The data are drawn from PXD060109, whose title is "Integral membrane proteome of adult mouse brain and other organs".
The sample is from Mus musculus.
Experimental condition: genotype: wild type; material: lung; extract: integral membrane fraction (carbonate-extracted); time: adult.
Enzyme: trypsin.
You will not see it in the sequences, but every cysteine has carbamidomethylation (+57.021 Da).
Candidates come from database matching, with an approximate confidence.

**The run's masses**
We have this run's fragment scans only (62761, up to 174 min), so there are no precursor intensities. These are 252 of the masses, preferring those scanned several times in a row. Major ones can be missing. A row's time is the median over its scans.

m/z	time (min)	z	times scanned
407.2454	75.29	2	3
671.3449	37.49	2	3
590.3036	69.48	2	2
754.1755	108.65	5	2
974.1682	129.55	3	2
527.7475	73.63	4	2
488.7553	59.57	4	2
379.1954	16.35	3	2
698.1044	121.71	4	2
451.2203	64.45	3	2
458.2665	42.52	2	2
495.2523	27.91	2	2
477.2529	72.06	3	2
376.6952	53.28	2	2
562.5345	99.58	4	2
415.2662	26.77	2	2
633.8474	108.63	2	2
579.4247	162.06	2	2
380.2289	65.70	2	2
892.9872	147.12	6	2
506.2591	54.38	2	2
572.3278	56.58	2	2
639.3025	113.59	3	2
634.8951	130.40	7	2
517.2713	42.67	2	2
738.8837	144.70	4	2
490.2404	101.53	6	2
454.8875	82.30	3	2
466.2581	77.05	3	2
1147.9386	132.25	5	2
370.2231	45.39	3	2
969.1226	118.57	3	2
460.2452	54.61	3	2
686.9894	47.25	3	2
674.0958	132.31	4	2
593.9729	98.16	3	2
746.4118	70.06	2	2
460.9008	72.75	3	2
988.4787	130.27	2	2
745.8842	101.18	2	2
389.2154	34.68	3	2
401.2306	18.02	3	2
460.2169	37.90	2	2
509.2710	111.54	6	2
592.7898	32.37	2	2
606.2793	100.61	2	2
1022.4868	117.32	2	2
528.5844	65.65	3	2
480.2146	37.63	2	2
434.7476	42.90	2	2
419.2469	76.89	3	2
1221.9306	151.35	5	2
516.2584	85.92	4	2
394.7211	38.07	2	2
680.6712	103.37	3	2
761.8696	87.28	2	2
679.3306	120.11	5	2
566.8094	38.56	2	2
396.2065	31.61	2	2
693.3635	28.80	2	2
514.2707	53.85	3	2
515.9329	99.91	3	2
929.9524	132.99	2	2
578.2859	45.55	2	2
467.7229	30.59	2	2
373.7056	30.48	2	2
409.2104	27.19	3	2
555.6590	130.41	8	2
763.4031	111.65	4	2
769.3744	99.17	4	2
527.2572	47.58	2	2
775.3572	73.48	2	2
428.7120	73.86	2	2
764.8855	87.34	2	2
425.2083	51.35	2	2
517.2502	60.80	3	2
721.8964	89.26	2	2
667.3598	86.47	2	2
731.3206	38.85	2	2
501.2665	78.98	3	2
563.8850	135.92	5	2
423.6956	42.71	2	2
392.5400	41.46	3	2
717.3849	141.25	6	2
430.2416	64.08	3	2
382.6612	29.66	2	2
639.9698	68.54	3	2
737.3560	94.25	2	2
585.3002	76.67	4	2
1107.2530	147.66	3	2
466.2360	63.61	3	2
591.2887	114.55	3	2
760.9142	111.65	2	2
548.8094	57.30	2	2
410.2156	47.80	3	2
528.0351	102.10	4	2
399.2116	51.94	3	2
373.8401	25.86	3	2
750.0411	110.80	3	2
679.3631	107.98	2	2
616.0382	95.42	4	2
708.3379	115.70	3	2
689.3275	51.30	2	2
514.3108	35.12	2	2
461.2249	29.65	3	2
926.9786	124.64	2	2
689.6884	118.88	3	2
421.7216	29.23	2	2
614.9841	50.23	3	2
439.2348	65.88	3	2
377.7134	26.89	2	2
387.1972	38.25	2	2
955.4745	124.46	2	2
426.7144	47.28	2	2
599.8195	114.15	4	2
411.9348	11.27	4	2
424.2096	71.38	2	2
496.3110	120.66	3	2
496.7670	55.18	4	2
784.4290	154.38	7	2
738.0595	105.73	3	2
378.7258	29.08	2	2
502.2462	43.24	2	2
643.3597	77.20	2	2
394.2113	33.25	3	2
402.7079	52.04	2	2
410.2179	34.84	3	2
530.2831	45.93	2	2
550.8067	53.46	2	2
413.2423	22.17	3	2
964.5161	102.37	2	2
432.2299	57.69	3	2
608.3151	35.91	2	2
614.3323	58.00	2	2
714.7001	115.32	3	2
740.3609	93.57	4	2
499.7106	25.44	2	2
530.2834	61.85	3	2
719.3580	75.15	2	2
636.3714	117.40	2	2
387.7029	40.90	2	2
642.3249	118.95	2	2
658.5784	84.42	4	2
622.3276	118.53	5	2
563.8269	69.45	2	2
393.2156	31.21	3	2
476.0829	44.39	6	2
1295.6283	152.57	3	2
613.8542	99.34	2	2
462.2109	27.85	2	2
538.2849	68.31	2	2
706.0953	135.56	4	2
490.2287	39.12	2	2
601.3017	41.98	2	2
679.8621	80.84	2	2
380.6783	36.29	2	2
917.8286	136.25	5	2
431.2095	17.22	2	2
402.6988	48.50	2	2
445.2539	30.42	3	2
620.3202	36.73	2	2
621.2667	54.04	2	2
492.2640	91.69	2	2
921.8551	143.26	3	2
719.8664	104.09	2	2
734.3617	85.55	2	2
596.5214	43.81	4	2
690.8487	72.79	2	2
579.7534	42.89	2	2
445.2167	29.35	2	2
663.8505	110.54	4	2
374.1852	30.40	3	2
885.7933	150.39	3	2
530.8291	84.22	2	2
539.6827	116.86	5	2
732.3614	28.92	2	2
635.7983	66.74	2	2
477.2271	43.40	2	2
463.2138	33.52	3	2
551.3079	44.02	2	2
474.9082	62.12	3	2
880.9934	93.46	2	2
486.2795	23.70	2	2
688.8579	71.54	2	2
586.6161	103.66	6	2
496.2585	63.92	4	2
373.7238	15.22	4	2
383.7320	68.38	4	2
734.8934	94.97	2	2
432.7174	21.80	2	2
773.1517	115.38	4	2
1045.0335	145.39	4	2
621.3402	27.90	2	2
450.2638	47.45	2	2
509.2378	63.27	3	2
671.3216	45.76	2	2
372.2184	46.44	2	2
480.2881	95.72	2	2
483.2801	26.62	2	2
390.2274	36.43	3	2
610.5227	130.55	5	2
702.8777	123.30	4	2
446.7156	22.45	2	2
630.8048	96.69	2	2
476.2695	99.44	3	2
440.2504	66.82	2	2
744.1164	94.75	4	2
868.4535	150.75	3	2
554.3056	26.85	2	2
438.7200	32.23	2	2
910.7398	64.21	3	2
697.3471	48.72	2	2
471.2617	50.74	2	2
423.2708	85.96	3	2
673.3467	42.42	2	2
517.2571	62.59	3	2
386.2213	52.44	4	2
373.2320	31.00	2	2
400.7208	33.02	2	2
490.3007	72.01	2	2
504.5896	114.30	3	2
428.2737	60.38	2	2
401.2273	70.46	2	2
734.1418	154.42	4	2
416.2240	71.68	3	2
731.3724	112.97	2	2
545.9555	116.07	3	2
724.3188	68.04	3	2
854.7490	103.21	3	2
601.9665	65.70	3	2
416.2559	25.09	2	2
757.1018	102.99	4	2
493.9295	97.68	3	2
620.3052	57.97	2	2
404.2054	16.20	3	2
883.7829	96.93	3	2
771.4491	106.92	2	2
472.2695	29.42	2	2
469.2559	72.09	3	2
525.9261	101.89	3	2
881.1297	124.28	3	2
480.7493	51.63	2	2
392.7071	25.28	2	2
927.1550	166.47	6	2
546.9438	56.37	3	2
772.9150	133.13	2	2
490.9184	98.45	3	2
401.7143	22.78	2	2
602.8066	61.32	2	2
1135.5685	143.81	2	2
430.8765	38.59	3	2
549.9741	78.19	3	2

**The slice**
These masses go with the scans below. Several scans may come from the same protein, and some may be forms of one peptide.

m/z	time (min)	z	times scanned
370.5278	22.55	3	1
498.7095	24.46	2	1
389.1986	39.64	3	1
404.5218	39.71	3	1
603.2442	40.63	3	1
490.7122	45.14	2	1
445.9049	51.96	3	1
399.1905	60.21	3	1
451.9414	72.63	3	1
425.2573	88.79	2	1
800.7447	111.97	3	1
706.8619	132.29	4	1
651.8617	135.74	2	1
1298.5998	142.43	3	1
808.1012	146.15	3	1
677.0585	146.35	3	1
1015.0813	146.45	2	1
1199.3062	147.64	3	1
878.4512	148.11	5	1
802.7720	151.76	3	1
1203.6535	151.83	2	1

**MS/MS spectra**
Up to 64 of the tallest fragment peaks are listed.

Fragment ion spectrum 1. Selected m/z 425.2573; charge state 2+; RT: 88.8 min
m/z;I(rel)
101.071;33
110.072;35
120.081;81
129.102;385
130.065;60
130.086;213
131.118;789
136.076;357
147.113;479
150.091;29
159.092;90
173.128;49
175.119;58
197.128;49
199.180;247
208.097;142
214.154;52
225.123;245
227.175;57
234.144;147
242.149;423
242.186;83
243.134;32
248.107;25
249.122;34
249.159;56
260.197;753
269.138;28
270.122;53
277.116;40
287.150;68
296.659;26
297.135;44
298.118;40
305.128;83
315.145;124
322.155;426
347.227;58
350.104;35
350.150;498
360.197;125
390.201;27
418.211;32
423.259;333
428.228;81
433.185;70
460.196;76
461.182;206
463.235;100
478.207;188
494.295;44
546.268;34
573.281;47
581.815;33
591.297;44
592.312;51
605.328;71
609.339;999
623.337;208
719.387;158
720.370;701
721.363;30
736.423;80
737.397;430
Explained peaks: y1 +K (147.113); y2 +S (234.144); y3 +L (347.227); y4 +F (494.295); y5 +E (623.337); y6 +I (736.423); b2 +LI (227.175); y1-H2O (129.102); y1-NH3 (130.086); y5-H2O (605.328); y6-NH3^2 (360.197); a2 (199.180); imm F (120.081)
Putative peptide: LIEFLSK
Conf.: 90%
Protein: Calcium-binding protein 39 (Cab39, Q06138) (or a close relative)

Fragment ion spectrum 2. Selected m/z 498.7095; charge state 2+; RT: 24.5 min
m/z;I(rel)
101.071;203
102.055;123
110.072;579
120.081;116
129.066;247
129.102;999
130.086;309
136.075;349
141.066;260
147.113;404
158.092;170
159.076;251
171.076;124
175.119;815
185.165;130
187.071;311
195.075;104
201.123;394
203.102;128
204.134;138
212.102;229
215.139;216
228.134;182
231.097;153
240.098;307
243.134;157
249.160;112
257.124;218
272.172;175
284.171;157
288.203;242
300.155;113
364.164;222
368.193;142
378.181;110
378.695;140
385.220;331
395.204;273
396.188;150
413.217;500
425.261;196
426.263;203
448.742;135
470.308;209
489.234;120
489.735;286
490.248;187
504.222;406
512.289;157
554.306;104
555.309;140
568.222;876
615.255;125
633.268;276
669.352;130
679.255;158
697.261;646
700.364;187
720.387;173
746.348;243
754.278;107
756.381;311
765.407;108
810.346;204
Explained peaks: y1 +K (147.113); y2 +G (204.134); y3 +C (364.164); y5 +GM(ox) (568.222); y6 +E (697.261); y7 +L (810.346); b2 +AD (187.071); b3 +L (300.155); y1-H2O (129.102); y1-NH3 (130.086); y5-CH4SO (504.222); y6-CH4SO (633.268); y6-H2O (679.255); y7-CH4SO (746.348); a2 (159.076); imm E (102.055)
Putative peptide: ADLEGM(ox)CGK
Conf.: 99%
Protein: Xanthine dehydrogenase/oxidase (Xdh, Q00519)

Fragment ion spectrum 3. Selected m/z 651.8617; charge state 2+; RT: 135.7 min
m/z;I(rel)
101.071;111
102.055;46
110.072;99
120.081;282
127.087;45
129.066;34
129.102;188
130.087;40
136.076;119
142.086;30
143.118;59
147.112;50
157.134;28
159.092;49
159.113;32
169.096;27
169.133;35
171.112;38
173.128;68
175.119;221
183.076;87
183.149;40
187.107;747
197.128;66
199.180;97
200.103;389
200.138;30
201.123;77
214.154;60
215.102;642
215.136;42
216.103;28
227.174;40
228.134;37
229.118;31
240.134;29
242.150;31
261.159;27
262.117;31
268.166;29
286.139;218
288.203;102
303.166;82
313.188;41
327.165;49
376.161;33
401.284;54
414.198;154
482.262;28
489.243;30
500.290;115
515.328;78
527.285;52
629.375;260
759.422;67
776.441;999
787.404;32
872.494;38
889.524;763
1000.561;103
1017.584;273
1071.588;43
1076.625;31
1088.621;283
Explained peaks: y1 +R (175.119); y2 +L (288.203); y3 +I (401.284); y4 +N (515.328); y5 +N (629.375); y6 +F (776.441); y7 +I (889.524); y8 +Q (1017.584); y9 +A (1088.621); b2 +DV (215.102); b3 +A (286.139); b4 +Q (414.198); b5 +I (527.285); y6-NH3 (759.422); y7-NH3 (872.494); y8-NH3 (1000.561); y9-NH3 (1071.588); a2 (187.107); internal VA-CO (143.118); internal VA (171.112); internal IL-CO (199.180); internal AQ (200.103); internal NI-CO (200.138); internal QI-CO (214.154); internal IL (227.174); internal NI (228.134); internal QI (242.150); internal IF (261.159); internal FN (262.117); internal AQI (313.188); internal FNN (376.161); internal IFNN (489.243); imm Q (101.071); imm F (120.081)
Putative peptide: DVAQIFNNILR
Conf.: 99%
Protein: Calcium-binding protein 39 (Cab39, Q06138)

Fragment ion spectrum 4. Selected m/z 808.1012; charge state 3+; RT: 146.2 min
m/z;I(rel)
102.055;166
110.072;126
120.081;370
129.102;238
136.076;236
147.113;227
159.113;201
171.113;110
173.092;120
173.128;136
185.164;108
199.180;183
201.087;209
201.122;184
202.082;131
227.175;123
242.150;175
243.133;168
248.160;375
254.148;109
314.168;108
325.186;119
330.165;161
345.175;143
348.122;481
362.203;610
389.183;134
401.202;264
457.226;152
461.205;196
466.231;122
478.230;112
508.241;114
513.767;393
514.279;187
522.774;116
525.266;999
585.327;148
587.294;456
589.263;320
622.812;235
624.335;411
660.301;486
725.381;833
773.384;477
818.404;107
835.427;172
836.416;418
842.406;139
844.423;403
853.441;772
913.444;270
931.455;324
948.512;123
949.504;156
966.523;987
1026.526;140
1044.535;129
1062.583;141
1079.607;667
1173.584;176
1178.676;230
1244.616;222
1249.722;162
Explained peaks: y1 +K (147.113); y2 +T (248.160); y3 +N (362.203); y4 +Y (525.266); y5 +V (624.335); y6 +T (725.381); y7 +Q (853.441); y8 +L (966.523); y9 +L (1079.607); y10 +V (1178.676); y11 +A (1249.722); b2 +AE (201.087); b3 +M(ox) (348.122); b4 +L (461.205); b5 +Q (589.263); b6 +A (660.301); b7 +L (773.384); b8 +A (844.423); b9 +S (931.455); b10 +L (1044.535); b11 +E (1173.584); b12 +A (1244.616); y1-H2O (129.102); y3-NH3 (345.175); y4-NH3 (508.241); y7-H2O (835.427); y7-NH3 (836.416); y8-H2O (948.512); y8-NH3 (949.504); y9-NH3 (1062.583); b9-H2O (913.444); b10-H2O (1026.526); a2 (173.092); internal AV (171.113); internal SL-CO (173.128); internal LL-CO (199.180); internal SL (201.122); internal LL (227.175); internal LQ (242.150); internal LE (243.133); internal LEA (314.168); internal SLE (330.165); internal M(ox)LQ (389.183); internal ASLE (401.202); internal TVYN (478.230); imm E (102.055); imm Y (136.076)
Putative peptide: AEM(ox)LQALASLEAVLLQTVYNTK
Conf.: 99%
Protein: Basement membrane-specific heparan sulfate proteoglycan core protein (Hspg2, Q05793)

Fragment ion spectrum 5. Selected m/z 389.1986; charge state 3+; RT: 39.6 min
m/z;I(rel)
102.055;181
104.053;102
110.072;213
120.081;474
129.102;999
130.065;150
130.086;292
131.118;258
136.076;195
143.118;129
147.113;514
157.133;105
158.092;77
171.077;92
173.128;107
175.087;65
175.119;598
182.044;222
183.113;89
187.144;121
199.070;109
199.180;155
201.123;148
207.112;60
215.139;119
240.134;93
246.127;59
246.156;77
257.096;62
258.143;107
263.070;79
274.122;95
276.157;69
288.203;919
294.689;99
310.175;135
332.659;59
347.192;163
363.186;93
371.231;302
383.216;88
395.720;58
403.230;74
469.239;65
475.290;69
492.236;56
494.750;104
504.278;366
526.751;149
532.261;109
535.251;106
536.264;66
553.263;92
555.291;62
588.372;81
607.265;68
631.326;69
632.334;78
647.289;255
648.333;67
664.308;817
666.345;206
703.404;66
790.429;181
Explained peaks: y1 +K (147.113); y2 +E (276.157); y3 +A (347.192); y4 +K (475.290); y5 +L (588.372); y5^2 (294.689); y6 +D (703.404); y7 +S (790.429); y7^2 (395.720); y8^2 +M(ox) (469.239); y9^2 +D (526.751); y1-H2O (129.102); y1-NH3 (130.086); y2-H2O (258.143); y9-CH4SO^2 (494.750); a2 (201.123); imm E (102.055); imm M (104.053)
Putative peptide: LDM(ox)SDLKAEK
Conf.: 99%
Protein: Stearoyl-CoA desaturase 2 (Scd2, P13011) (or a close relative)

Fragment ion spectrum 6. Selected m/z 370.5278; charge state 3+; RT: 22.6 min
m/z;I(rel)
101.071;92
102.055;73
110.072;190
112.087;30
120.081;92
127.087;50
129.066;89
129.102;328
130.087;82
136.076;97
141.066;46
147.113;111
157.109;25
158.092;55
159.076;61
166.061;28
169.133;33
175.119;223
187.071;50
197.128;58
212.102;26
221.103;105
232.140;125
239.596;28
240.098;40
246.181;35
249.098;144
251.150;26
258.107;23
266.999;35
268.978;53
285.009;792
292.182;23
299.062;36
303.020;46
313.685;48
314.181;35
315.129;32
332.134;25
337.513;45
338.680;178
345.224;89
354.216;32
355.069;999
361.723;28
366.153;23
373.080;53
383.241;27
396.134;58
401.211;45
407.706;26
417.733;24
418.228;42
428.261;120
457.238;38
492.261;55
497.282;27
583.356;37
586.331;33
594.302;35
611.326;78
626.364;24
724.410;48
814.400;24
Explained peaks: y1 +K (147.113); y2 +V (246.181); y3 +H (383.241); y4 +N (497.282); y5 +N (611.326); y6 +I (724.410); b2 +AG (129.066); b3 +E (258.107); y1-H2O (129.102); y1-NH3 (130.087); y5-NH3 (594.302); y7-NH3^2 (418.228); b3-H2O (240.098); a2 (101.071); imm E (102.055); imm H (110.072)
Putative peptide: AGEQINNHVK
Conf.: 99%
Protein: Corticosteroid-binding globulin (Serpina6, Q06770)

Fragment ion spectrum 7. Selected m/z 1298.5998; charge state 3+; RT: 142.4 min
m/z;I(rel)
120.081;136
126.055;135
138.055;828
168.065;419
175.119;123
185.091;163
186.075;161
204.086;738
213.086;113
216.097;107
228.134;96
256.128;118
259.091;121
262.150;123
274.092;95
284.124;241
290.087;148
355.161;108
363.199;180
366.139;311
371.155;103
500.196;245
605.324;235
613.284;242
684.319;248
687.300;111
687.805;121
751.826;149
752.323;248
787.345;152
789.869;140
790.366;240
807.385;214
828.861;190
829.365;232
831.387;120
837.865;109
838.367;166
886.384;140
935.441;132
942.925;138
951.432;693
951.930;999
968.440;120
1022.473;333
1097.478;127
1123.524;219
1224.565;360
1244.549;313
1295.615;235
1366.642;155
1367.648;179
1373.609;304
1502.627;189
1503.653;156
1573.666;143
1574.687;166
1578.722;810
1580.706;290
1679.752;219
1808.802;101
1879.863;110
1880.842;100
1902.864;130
Explained peaks: y1 +R (175.119); y2 +S (262.150); y3 +T (363.199); y5 +EL (605.324); y7 +SD (807.385); y8 +Q (935.441); y9 +S (1022.473); y10 +T (1123.524); y11 +T (1224.565); y12 +A (1295.615); y13 +A (1366.642); y15 +PD (1578.722); y15^2 (789.869); y16 +T (1679.752); y17 +E (1808.802); y18 +A (1879.863); b2 +(ac)-AA (185.091); b3 +A (256.128); b4 +D (371.155); b5 +E (500.196); b6 +L (613.284); b7 +A (684.319); b8 +F (831.387); b9 +H (968.440); b10 +E (1097.478); b11 +F (1244.549); b12 +E (1373.609); b12^2 (687.300); b13 +E (1502.627); b13^2 (751.826); b14 +A (1573.666); b14^2 (787.345); b15^2 +T (837.865); b17^2 +NL (951.432); y7-NH3 (790.366); b15-H2O^2 (828.861); b16-NH3^2 (886.384); b17-NH3^2 (942.925); a3 (228.134); internal PD (213.086); internal TN (216.097); internal EE (259.091); internal PDA (284.124); internal PDAA (355.161); imm F (120.081); b12^2 M+1 (687.805); b13^2 M+1 (752.323); b15-H2O^2 M+1 (829.365); b15^2 M+1 (838.367); b17^2 M+1 (951.930); y13 M+1 (1367.648)
Putative peptide: (ac)-AAADELAFHEFEEATNLLAETPDAATTSQSDELTSR
Conf.: 99%
Protein: Protein YIPF2 (Yipf2, Q99LP8)

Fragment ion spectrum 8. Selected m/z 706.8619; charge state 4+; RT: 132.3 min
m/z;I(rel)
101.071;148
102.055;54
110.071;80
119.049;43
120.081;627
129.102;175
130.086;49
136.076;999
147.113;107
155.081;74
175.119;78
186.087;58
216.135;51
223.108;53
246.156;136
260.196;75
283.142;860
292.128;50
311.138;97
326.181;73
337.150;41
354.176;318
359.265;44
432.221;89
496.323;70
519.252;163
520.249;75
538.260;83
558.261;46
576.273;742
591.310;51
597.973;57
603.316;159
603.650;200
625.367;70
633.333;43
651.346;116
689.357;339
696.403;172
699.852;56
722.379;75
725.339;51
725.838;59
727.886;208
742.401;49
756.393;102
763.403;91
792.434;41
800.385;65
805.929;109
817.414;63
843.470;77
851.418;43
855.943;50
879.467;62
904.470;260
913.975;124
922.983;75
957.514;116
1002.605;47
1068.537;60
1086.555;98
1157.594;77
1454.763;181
Explained peaks: y1 +R (175.119); y2 +A (246.156); y4 +GE (432.221); y5 +S (519.252); y6 +G (576.273); y7 +L (689.357); y8 +Q (817.414); b2 +SK (216.135); b5 +DFI (591.310); b13^2 (699.852); b14^2 +L (756.393); b15^2 +V (805.929); b16^2 +F (879.467); b17^2 +S (922.983); b19^2 +YQ (1068.537); y6-H2O (558.261); y8-NH3 (800.385); b17-H2O^2 (913.975); internal YQ (292.128); imm Q (101.071); imm E (102.055); imm H (110.071); imm F (120.081); imm Y (136.076)
Putative peptide: SKDFISLGLQDGHLVFSYQLGSGEAR
Conf.: 99%
Protein: Basement membrane-specific heparan sulfate proteoglycan core protein (Hspg2, Q05793)
Probably co-isolated: FYPGQAPSLAENFAEHVLK [z=3] - y1 (147.113); y2 (260.196); b2 (311.138); y3 (359.265); y4 (496.323); y5 (625.367); y6 (696.403); y7 (843.470); y8 (957.514); y9 (1086.555); y10 (1157.594); y13 (1454.763)

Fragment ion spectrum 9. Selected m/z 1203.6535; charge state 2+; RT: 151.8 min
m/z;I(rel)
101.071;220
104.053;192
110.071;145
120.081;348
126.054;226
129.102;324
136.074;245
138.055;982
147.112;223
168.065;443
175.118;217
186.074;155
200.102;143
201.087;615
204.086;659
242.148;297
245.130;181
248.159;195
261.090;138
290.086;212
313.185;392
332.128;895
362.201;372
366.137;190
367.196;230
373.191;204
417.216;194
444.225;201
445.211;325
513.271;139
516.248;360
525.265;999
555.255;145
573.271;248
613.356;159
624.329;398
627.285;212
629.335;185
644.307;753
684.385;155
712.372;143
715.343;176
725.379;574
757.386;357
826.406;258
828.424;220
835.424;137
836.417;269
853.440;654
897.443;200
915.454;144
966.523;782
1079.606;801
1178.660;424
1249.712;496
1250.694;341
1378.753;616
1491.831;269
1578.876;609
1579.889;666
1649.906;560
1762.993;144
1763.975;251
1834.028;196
Compared with scan 4, this peptide measures about 15.99 Da lighter. Shared peaks include that scan's y4, y5, y6, y7, y8, y9, y10 and y11. Shifted by that mass: scan 4's b3 to 332.128, b4 to 445.211, b5 to 573.271, b6 to 644.307, b7 to 757.386.
Explained peaks: y1 +K (147.112); y2 +T (248.159); y3 +N (362.201); y4 +Y (525.265); y5 +V (624.329); y6 +T (725.379); y7 +Q (853.440); y8 +L (966.523); y9 +L (1079.606); y10 +V (1178.660); y11 +A (1249.712); y12 +E (1378.753); y13 +L (1491.831); y14 +S (1578.876); y15 +A (1649.906); y16 +L (1762.993); y17 +A (1834.028); b2 +AE (201.087); b3 +M (332.128); b4 +L (445.211); b5 +Q (573.271); b6 +A (644.307); b7 +L (757.386); b8 +A (828.424); b9 +S (915.454); y1-H2O (129.102); y7-H2O (835.424); y7-NH3 (836.417); b5-H2O (555.255); b6-NH3 (627.285); b9-H2O (897.443); a4 (417.216); internal QA (200.102); internal LQ (242.148); internal ML (245.130); internal EM (261.090); internal LQA (313.185); internal MLQ (373.191); internal MLQA (444.225); imm Q (101.071); imm M (104.053); imm Y (136.074); y14 M+1 (1579.889)
Putative peptide: AEMLQALASLEAVLLQTVYNTK
Conf.: 99%
Protein: Basement membrane-specific heparan sulfate proteoglycan core protein (Hspg2, Q05793)

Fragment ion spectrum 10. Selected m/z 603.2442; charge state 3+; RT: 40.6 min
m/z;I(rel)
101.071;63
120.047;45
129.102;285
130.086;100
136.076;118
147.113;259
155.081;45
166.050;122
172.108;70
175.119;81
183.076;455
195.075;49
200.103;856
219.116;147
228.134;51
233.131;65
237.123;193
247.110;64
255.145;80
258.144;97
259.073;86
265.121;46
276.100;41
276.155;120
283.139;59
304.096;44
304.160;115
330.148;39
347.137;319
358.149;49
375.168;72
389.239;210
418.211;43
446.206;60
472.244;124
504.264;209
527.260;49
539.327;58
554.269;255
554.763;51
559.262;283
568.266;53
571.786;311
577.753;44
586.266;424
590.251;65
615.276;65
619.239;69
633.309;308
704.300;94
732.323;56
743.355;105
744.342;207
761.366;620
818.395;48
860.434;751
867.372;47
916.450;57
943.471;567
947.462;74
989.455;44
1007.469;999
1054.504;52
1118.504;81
Explained peaks: y1 +R (175.119); y2 +E (304.160); y5 +GND (590.251); y6 +N (704.300); y7 +Y (867.372); b2 +TY (265.121); b2-H2O (247.110); a2 (237.123); imm Q (101.071); imm Y (136.076)
Putative peptide: TYTDAM(ox)QNYNGNDER
Conf.: 90%
Protein: Tetraspanin-7 (Tspan7, Q62283)
Probably co-isolated: AQM(ox)VQEDLEK [z=2] - y1 (147.113); b2 (200.103); y2 (276.155); b3 (347.137); y3 (389.239); b4 (446.206); y4 (504.264); y5 (633.309); y6 (761.366); y7 (860.434); y8 (1007.469)

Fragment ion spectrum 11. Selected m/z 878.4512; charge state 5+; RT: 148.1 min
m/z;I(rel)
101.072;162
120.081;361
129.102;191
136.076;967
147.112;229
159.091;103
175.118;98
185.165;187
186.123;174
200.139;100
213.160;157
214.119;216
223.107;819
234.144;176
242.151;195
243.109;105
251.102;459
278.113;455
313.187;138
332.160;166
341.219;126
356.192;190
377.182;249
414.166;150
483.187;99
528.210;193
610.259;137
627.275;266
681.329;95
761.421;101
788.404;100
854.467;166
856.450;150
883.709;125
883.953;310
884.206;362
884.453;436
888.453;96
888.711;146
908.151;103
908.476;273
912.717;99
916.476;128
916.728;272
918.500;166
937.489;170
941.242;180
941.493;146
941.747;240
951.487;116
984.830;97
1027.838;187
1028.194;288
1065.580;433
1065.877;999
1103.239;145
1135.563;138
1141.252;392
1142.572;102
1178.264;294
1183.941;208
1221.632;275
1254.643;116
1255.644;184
Explained peaks: y1 +K (147.112); y7 (788.404); y13^2 (761.421); y15^2 +SV (854.467); y16^2 +Q (918.500); y23^3 (908.151); y25^3 +TE (984.830); y26^3 +E (1027.838); y28^3 +IL (1103.239); y29^3 +N (1141.252); y30^3 +Q (1183.941); y31^3 +L (1221.632); y32^3 +V (1254.643); b2 +SY (251.102); b3 +Y (414.166); b4 +N (528.210); b5 +V (627.275); y1-H2O (129.102); b5-NH3 (610.259); a2 (223.107); internal NVV (313.187); internal VLQ (341.219); internal LQN (356.192); internal YNV (377.182); imm Q (101.072); imm Y (136.076)
Putative peptide: SYYNVVLQNILETEHEYSKELQSVLSTYLRPLQTSDK
Conf.: 90%
Protein: Rho guanine nucleotide exchange factor 7 (Arhgef7, Q9ES28)

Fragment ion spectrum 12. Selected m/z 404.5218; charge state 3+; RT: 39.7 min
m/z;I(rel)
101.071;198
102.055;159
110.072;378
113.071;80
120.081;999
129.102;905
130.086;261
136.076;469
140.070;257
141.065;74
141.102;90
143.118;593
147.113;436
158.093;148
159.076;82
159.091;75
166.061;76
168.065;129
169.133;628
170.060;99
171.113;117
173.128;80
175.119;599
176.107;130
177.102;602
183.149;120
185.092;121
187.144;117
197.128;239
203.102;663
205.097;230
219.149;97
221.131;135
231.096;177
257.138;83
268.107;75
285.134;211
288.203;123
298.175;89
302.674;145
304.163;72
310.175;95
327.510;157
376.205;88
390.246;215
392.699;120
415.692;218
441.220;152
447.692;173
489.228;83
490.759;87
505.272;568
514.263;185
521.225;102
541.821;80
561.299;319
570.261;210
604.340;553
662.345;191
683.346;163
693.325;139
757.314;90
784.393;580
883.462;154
Explained peaks: y1 +K (147.113); y2 +Y (310.175); y6 (757.314); y7^2 +H (447.692); y8^2 +F (521.225); b2 +AV (171.113); y1-H2O (129.102); y1-NH3 (130.086); y7-CH4SO^2 (415.692); y8-CH4SO^2 (489.228); a2 (143.118); imm H (110.072); imm F (120.081); imm Y (136.076)
Putative peptide: AVFHM(ox)DNAYK
Conf.: 99%
Protein: Xanthine dehydrogenase/oxidase (Xdh, Q00519)
Probably co-isolated: TEPVTLEHER [z=3] - y1 (175.119); b2 (231.096); y2 (304.163); y3 (441.220); y4 (570.261); y5 (683.346); y6 (784.393); y7 (883.462)

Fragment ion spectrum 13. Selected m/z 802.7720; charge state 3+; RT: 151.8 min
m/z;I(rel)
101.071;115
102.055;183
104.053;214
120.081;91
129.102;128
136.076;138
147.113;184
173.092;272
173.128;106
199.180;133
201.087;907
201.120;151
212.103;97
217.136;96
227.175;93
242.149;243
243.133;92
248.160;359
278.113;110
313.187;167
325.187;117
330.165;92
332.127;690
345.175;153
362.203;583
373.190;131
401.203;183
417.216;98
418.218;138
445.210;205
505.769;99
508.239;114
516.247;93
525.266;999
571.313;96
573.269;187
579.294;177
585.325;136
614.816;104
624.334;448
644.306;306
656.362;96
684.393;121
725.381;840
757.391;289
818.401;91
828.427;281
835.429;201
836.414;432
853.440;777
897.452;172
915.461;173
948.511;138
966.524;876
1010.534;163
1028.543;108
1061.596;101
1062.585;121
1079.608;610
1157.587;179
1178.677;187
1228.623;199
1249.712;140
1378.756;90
The same neutral mass as scan 9, at another charge and at about the same time. Recurring here: scan 9's y5, y6, y7, y8, y9, y10, y11 and y12.
Explained peaks: y1 +K (147.113); y2 +T (248.160); y3 +N (362.203); y4 +Y (525.266); y5 +V (624.334); y6 +T (725.381); y7 +Q (853.440); y8 +L (966.524); y9 +L (1079.608); y10 +V (1178.677); y11 +A (1249.712); y12 +E (1378.756); b2 +AE (201.087); b3 +M (332.127); b4 +L (445.210); b5 +Q (573.269); b6 +A (644.306); b7 +L (757.391); b8 +A (828.427); b9 +S (915.461); b10 +L (1028.543); b11 +E (1157.587); b12 +A (1228.623); y1-H2O (129.102); y3-NH3 (345.175); y4-NH3 (508.239); y7-H2O (835.429); y7-NH3 (836.414); y7-H2O^2 (418.218); y8-H2O (948.511); y9-H2O (1061.596); y9-NH3 (1062.585); b9-H2O (897.452); b10-H2O (1010.534); a2 (173.092); a4 (417.216); internal LL-CO (199.180); internal LL (227.175); internal LQ (242.149); internal LE (243.133); internal YN (278.113); internal LQA (313.187); internal SLE (330.165); internal MLQ (373.190); internal ASLE (401.203); imm Q (101.071); imm E (102.055); imm M (104.053); imm Y (136.076)
Putative peptide: AEMLQALASLEAVLLQTVYNTK
Conf.: 99%
Protein: Basement membrane-specific heparan sulfate proteoglycan core protein (Hspg2, Q05793)

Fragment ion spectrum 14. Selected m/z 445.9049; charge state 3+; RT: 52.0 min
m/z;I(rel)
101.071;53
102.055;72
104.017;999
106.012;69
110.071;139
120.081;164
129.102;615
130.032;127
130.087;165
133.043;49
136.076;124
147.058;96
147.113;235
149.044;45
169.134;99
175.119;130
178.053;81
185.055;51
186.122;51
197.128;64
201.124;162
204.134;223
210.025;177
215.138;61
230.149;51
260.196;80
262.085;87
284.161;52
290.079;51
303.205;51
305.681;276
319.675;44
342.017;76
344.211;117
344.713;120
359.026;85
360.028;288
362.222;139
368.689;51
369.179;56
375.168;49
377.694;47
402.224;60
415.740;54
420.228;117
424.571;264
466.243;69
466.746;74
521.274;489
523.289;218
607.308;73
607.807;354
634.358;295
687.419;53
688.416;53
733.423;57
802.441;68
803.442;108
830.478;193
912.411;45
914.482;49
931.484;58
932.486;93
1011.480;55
Explained peaks: y1 +K (147.113); y2 +L (260.196); y3 +C (420.228); y4 +T (521.274); y5 +I (634.358); y6 +V (733.423); y7 +P (830.478); y7^2 (415.740); y1-H2O (129.102); y1-NH3 (130.087); p-CH4SO^3 (424.571); imm E (102.055); imm C(cam) (133.043)
Putative peptide: M(ox)ETKPVITCLK
Conf.: 99%
Protein: Tetraspanin-7 (Tspan7, Q62283)

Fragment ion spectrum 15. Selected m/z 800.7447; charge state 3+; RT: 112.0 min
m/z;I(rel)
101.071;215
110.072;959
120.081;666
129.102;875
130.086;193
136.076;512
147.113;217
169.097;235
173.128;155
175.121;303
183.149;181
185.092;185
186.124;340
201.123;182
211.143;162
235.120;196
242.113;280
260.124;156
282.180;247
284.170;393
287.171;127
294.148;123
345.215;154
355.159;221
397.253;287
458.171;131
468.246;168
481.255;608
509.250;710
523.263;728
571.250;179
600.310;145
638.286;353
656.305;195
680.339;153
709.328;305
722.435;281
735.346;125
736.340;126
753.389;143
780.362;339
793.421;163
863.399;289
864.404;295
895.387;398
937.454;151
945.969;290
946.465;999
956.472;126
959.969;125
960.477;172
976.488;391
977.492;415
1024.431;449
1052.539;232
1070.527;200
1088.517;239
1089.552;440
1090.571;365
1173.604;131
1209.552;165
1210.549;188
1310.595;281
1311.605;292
Explained peaks: y1 +K (147.113); y6 (680.339); y7 +L (793.421); y8 +Y (956.472); y9 +N (1070.527); y17^2 (959.969); b2 +IP (211.143); b3 +A (282.180); b10^2 (509.250); b18^2 (946.465); y1-H2O (129.102); y1-NH3 (130.086); b12-H2O^2 (600.310); a2 (183.149); internal SPG (242.113); imm Q (101.071); imm H (110.072); imm F (120.081); imm Y (136.076); y17^2 M+1 (960.477)
Putative peptide: IPALSPGDHEVTINYLNGFQSK
Conf.: 90%
Protein: Leukemia inhibitory factor receptor (Lifr, P42703)

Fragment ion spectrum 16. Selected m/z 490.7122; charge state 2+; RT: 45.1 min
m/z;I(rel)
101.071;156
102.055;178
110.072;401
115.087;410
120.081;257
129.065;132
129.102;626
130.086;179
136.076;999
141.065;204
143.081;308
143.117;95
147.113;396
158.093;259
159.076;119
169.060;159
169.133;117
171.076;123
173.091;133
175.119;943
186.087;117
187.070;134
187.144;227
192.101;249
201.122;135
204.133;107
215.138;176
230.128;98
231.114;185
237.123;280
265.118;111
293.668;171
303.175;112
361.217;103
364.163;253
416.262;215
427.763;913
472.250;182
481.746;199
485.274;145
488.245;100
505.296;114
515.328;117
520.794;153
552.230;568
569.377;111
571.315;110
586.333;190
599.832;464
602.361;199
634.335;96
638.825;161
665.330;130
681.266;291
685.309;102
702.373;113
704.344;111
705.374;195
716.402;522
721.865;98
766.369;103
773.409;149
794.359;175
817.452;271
Compared with scan 2, the neutral mass is about 15.99 Da lighter. Shared peaks include that scan's b2, y1, y2 and y3. Moved by the same mass: that scan's y5 to 552.230, y6 to 681.266, y7 to 794.359.
Explained peaks: y1 +K (147.113); y2 +G (204.133); y3 +C (364.163); y5 +GM (552.230); y6 +E (681.266); y7 +L (794.359); b2 +AD (187.070); y1-H2O (129.102); y1-NH3 (130.086); b2-H2O (169.060); a2 (159.076); imm E (102.055)
Putative peptide: ADLEGMCGK
Conf.: 99%
Protein: Xanthine dehydrogenase/oxidase (Xdh, Q00519)

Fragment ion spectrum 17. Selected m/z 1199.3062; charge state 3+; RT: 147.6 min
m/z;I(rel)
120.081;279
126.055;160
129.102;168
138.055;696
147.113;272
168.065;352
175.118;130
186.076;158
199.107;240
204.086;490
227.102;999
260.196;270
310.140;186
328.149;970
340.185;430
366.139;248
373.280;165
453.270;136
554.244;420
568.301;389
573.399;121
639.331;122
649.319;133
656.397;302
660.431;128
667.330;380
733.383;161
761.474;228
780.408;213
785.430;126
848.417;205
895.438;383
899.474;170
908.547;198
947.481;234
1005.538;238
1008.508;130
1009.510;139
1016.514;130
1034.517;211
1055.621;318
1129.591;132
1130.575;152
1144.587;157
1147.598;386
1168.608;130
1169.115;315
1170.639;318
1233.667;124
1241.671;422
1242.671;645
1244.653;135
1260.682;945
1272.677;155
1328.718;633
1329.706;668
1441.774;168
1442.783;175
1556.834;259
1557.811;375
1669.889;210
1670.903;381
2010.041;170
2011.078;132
Explained peaks: y1 +K (147.113); y2 +L (260.196); y3 +L (373.280); y5 +SL (573.399); y6 +S (660.431); y7 +T (761.474); y8 +F (908.547); y9 +F (1055.621); y10 +D (1170.639); y11 +A (1241.671); y12 +S (1328.718); y13 +L (1441.774); y14 +D (1556.834); y15 +L (1669.889); y21^2 (1168.608); b6 (733.383); b7 +D (848.417); b8 +V (947.481); b9 +S (1034.517); b10 +L (1147.598); b11 +I (1260.682); y1-H2O (129.102); y23-H2O^2 (1272.677); b9-H2O (1016.514); b10-H2O (1129.591); b10-NH3 (1130.575); b11-H2O (1242.671); b21-H2O^2 (1169.115); internal TP (199.107); internal PE (227.102); internal PET-H2O (310.140); internal PET (328.149); internal IPE (340.185); internal LIPE (453.270); internal PETPE (554.244); internal PEILD (568.301); internal PETPEI (667.330); imm F (120.081); y13 M+1 (1442.783); y15 M+1 (1670.903)
Putative peptide: FTLNEKDVSLIPETPEILDLSADFFTSSLLLK
Conf.: 99%
Protein: Leukemia inhibitory factor receptor (Lifr, P42703)

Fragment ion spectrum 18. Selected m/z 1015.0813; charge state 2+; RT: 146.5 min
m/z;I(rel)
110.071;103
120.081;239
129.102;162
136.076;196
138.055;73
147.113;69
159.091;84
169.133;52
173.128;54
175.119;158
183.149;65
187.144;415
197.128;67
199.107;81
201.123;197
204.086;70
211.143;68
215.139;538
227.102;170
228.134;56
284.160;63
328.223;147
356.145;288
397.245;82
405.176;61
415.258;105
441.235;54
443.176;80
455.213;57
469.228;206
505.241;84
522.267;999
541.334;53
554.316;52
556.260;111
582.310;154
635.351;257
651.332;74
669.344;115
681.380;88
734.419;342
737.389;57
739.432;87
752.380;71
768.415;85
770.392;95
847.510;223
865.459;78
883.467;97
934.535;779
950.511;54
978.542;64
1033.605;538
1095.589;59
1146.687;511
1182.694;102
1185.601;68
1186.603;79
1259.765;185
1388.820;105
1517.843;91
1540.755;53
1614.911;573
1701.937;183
Explained peaks: y1 +R (175.119); y4 +PYS (522.267); y5 +I (635.351); y6 +V (734.419); y7 +I (847.510); y8 +S (934.535); y9 +V (1033.605); y10 +L (1146.687); y11 +I (1259.765); y12 +E (1388.820); y13 +E (1517.843); y14 +P (1614.911); y15 +S (1701.937); b2 +TL (215.139); b3 +L (328.223); b4 +S (415.258); b7 +PEE (770.392); y4-NH3 (505.241); b2-H2O (197.128); b4-H2O (397.245); b7-H2O (752.380); b8-H2O (865.459); b9-H2O (978.542); a2 (187.144); internal LS-CO (173.128); internal IP-CO (183.149); internal PE-CO (199.107); internal LS (201.123); internal IP (211.143); internal PE (227.102); internal PEE (356.145); internal SPEE (443.176); internal PEEI (469.228); internal PEEIL (582.310); internal PEEILV (681.380); imm Y (136.076)
Putative peptide: TLLSPEEILVSIVIPYSR
Conf.: 99%
Protein: Xanthine dehydrogenase/oxidase (Xdh, Q00519)

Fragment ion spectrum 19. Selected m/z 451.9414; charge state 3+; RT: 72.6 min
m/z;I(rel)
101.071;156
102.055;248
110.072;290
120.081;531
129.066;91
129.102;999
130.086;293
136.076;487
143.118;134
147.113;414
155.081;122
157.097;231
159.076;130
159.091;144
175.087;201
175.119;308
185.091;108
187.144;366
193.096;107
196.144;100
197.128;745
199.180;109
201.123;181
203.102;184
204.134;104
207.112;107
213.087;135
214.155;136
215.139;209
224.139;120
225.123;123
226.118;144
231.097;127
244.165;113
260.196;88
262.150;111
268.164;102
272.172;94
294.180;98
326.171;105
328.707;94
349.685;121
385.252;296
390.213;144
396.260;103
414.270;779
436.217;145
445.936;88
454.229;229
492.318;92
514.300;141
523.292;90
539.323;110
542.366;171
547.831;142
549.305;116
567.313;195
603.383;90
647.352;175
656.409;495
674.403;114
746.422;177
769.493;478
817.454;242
Explained peaks: y1 +K (147.113); y2 +L (260.196); y4 +PG (414.270); y5 +K (542.366); y6 +N (656.409); y6^2 (328.707); y7 +L (769.493); y7^2 (385.252); y9^2 +TI (492.318); y1-H2O (129.102); y1-NH3 (130.086); y4-H2O (396.260); y10-H2O^2 (547.831); b2-H2O (224.139); b2-NH3 (225.123); b4-H2O (454.229); b5-H2O (567.313); a1 (101.071); a2 (214.155); p-H2O^3 (445.936); internal PGL (268.164); imm E (102.055)
Putative peptide: QLETILNKPGLK
Conf.: 99%
Protein: 3-alpha-hydroxysteroid dehydrogenase type 1 (Akr1c14, Q91WT7)

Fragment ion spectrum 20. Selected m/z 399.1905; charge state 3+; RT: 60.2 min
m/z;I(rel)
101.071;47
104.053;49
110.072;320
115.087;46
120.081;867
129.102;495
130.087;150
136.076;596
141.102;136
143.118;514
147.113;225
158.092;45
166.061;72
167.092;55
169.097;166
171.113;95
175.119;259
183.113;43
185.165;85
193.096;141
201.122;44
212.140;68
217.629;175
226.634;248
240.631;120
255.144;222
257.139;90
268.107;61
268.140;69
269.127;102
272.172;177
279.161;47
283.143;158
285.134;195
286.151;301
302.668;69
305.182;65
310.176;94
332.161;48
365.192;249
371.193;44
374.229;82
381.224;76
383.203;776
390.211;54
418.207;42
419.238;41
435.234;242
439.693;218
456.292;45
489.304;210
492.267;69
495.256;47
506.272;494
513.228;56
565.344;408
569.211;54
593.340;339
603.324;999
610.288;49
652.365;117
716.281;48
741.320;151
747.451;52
Against scan 12, this peptide measures about 15.99 Da lighter. The peaks in common include scan 12's b2, y1 and y2. Shifted by that mass, divided by the ion's charge: scan 12's y6 to 741.320, y7^2 to 439.693, y8^2 to 513.228.
Explained peaks: y1 +K (147.113); y2 +Y (310.176); y4 +NA (495.256); y5 +D (610.288); y6 +M (741.320); y7^2 +H (439.693); y8^2 +F (513.228); b2 +AV (171.113); y1-H2O (129.102); y1-NH3 (130.087); a2 (143.118); imm M (104.053); imm H (110.072); imm F (120.081); imm Y (136.076)
Putative peptide: AVFHMDNAYK
Conf.: 99%
Protein: Xanthine dehydrogenase/oxidase (Xdh, Q00519)
Probably co-isolated: ERPPLPAYPR [z=3] - y1 (175.119); y2 (272.172); b2 (286.151); b3 (383.203); y3 (435.234); y4 (506.272); b5 (593.340); y5 (603.324)

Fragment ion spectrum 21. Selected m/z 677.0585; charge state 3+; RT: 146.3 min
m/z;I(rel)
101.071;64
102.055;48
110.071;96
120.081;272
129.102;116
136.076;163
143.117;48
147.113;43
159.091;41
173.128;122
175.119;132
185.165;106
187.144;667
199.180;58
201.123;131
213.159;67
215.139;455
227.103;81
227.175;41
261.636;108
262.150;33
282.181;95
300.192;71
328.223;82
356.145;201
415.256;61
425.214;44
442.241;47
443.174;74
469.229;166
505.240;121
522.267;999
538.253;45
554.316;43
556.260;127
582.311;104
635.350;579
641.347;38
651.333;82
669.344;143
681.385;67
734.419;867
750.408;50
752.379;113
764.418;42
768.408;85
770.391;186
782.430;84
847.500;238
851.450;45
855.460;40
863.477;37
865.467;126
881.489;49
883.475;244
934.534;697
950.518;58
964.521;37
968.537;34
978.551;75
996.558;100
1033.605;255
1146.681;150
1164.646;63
The same neutral mass as scan 18, at another charge and at about the same time. The peaks in common include that scan's y1, y4, y5, y6, y7, y8, y9 and y10.
Explained peaks: y1 +R (175.119); y2 +S (262.150); y3 +Y (425.214); y4 +P (522.267); y4^2 (261.636); y5 +I (635.350); y6 +V (734.419); y7 +I (847.500); y8 +S (934.534); y9 +V (1033.605); y10 +L (1146.681); b2 +TL (215.139); b3 +L (328.223); b4 +S (415.256); b6 +PE (641.347); b7 +E (770.391); b8 +I (883.475); b9 +L (996.558); y4-NH3 (505.240); b7-H2O (752.379); b8-H2O (865.467); b9-H2O (978.551); b11-H2O (1164.646); a2 (187.144); internal LS-CO (173.128); internal LV-CO (185.165); internal LL-CO (199.180); internal LS (201.123); internal LV (213.159); internal PE (227.103); internal LL (227.175); internal LVS-H2O (282.181); internal LVS (300.192); internal PEE (356.145); internal SPEE (443.174); internal PEEI (469.229); internal PEEIL (582.311); internal PEEILV (681.385); imm E (102.055); imm Y (136.076)
Putative peptide: TLLSPEEILVSIVIPYSR
Conf.: 99%
Protein: Xanthine dehydrogenase/oxidase (Xdh, Q00519)

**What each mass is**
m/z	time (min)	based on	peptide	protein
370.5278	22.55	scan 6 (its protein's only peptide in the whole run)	AGEQINNHVK	Serpina6 (rests on one peptide)
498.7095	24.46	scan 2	ADLEGM(ox)CGK	Xdh
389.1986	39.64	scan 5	LDM(ox)SDLKAEK	Scd2 (or a close relative)
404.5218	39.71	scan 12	AVFHM(ox)DNAYK	Xdh
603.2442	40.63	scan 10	TYTDAM(ox)QNYNGNDER	Tspan7
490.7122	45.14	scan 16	ADLEGMCGK	Xdh
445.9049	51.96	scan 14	M(ox)ETKPVITCLK	Tspan7
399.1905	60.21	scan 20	AVFHMDNAYK	Xdh
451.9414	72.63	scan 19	QLETILNKPGLK	Akr1c14
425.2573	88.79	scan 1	LIEFLSK	Cab39 (or a close relative)
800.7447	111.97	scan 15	IPALSPGDHEVTINYLNGFQSK	Lifr
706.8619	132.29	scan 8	SKDFISLGLQDGHLVFSYQLGSGEAR	Hspg2
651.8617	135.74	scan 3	DVAQIFNNILR	Cab39
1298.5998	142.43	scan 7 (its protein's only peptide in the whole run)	(ac)-AAADELAFHEFEEATNLLAETPDAATTSQSDELTSR	Yipf2 (rests on one peptide)
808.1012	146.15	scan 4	AEM(ox)LQALASLEAVLLQTVYNTK	Hspg2
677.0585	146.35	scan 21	TLLSPEEILVSIVIPYSR	Xdh
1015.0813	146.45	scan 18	TLLSPEEILVSIVIPYSR	Xdh
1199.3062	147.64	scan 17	FTLNEKDVSLIPETPEILDLSADFFTSSLLLK	Lifr
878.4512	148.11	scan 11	SYYNVVLQNILETEHEYSKELQSVLSTYLRPLQTSDK	Arhgef7
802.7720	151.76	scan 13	AEMLQALASLEAVLLQTVYNTK	Hspg2
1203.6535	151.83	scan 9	AEMLQALASLEAVLLQTVYNTK	Hspg2

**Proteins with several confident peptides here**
- Scans 1 and 3: 2 peptides of Calcium-binding protein 39 (Cab39, Q06138). These scans cover residues 97-107 and 302-308 of its 341 residues. 1 of the peptides could also come from a close relative.
- Scans 2, 12, 16, 18, 20 and 21: 3 peptides of Xanthine dehydrogenase/oxidase (Xdh, Q00519). These scans cover residues 398-415, 532-540 and 884-893 of its 1335 residues.
- Scans 4, 8, 9 and 13: 2 peptides of Basement membrane-specific heparan sulfate proteoglycan core protein (Hspg2, Q05793). These scans cover residues 680-701 and 3572-3597 of its 3707 residues.
- Scans 10 and 14: 2 peptides of Tetraspanin-7 (Tspan7, Q62283). These scans cover residues 6-16 and 123-137 of its 249 residues.
- Scans 15 and 17: 2 peptides of Leukemia inhibitory factor receptor (Lifr, P42703). These scans cover residues 98-151 of its 1092 residues.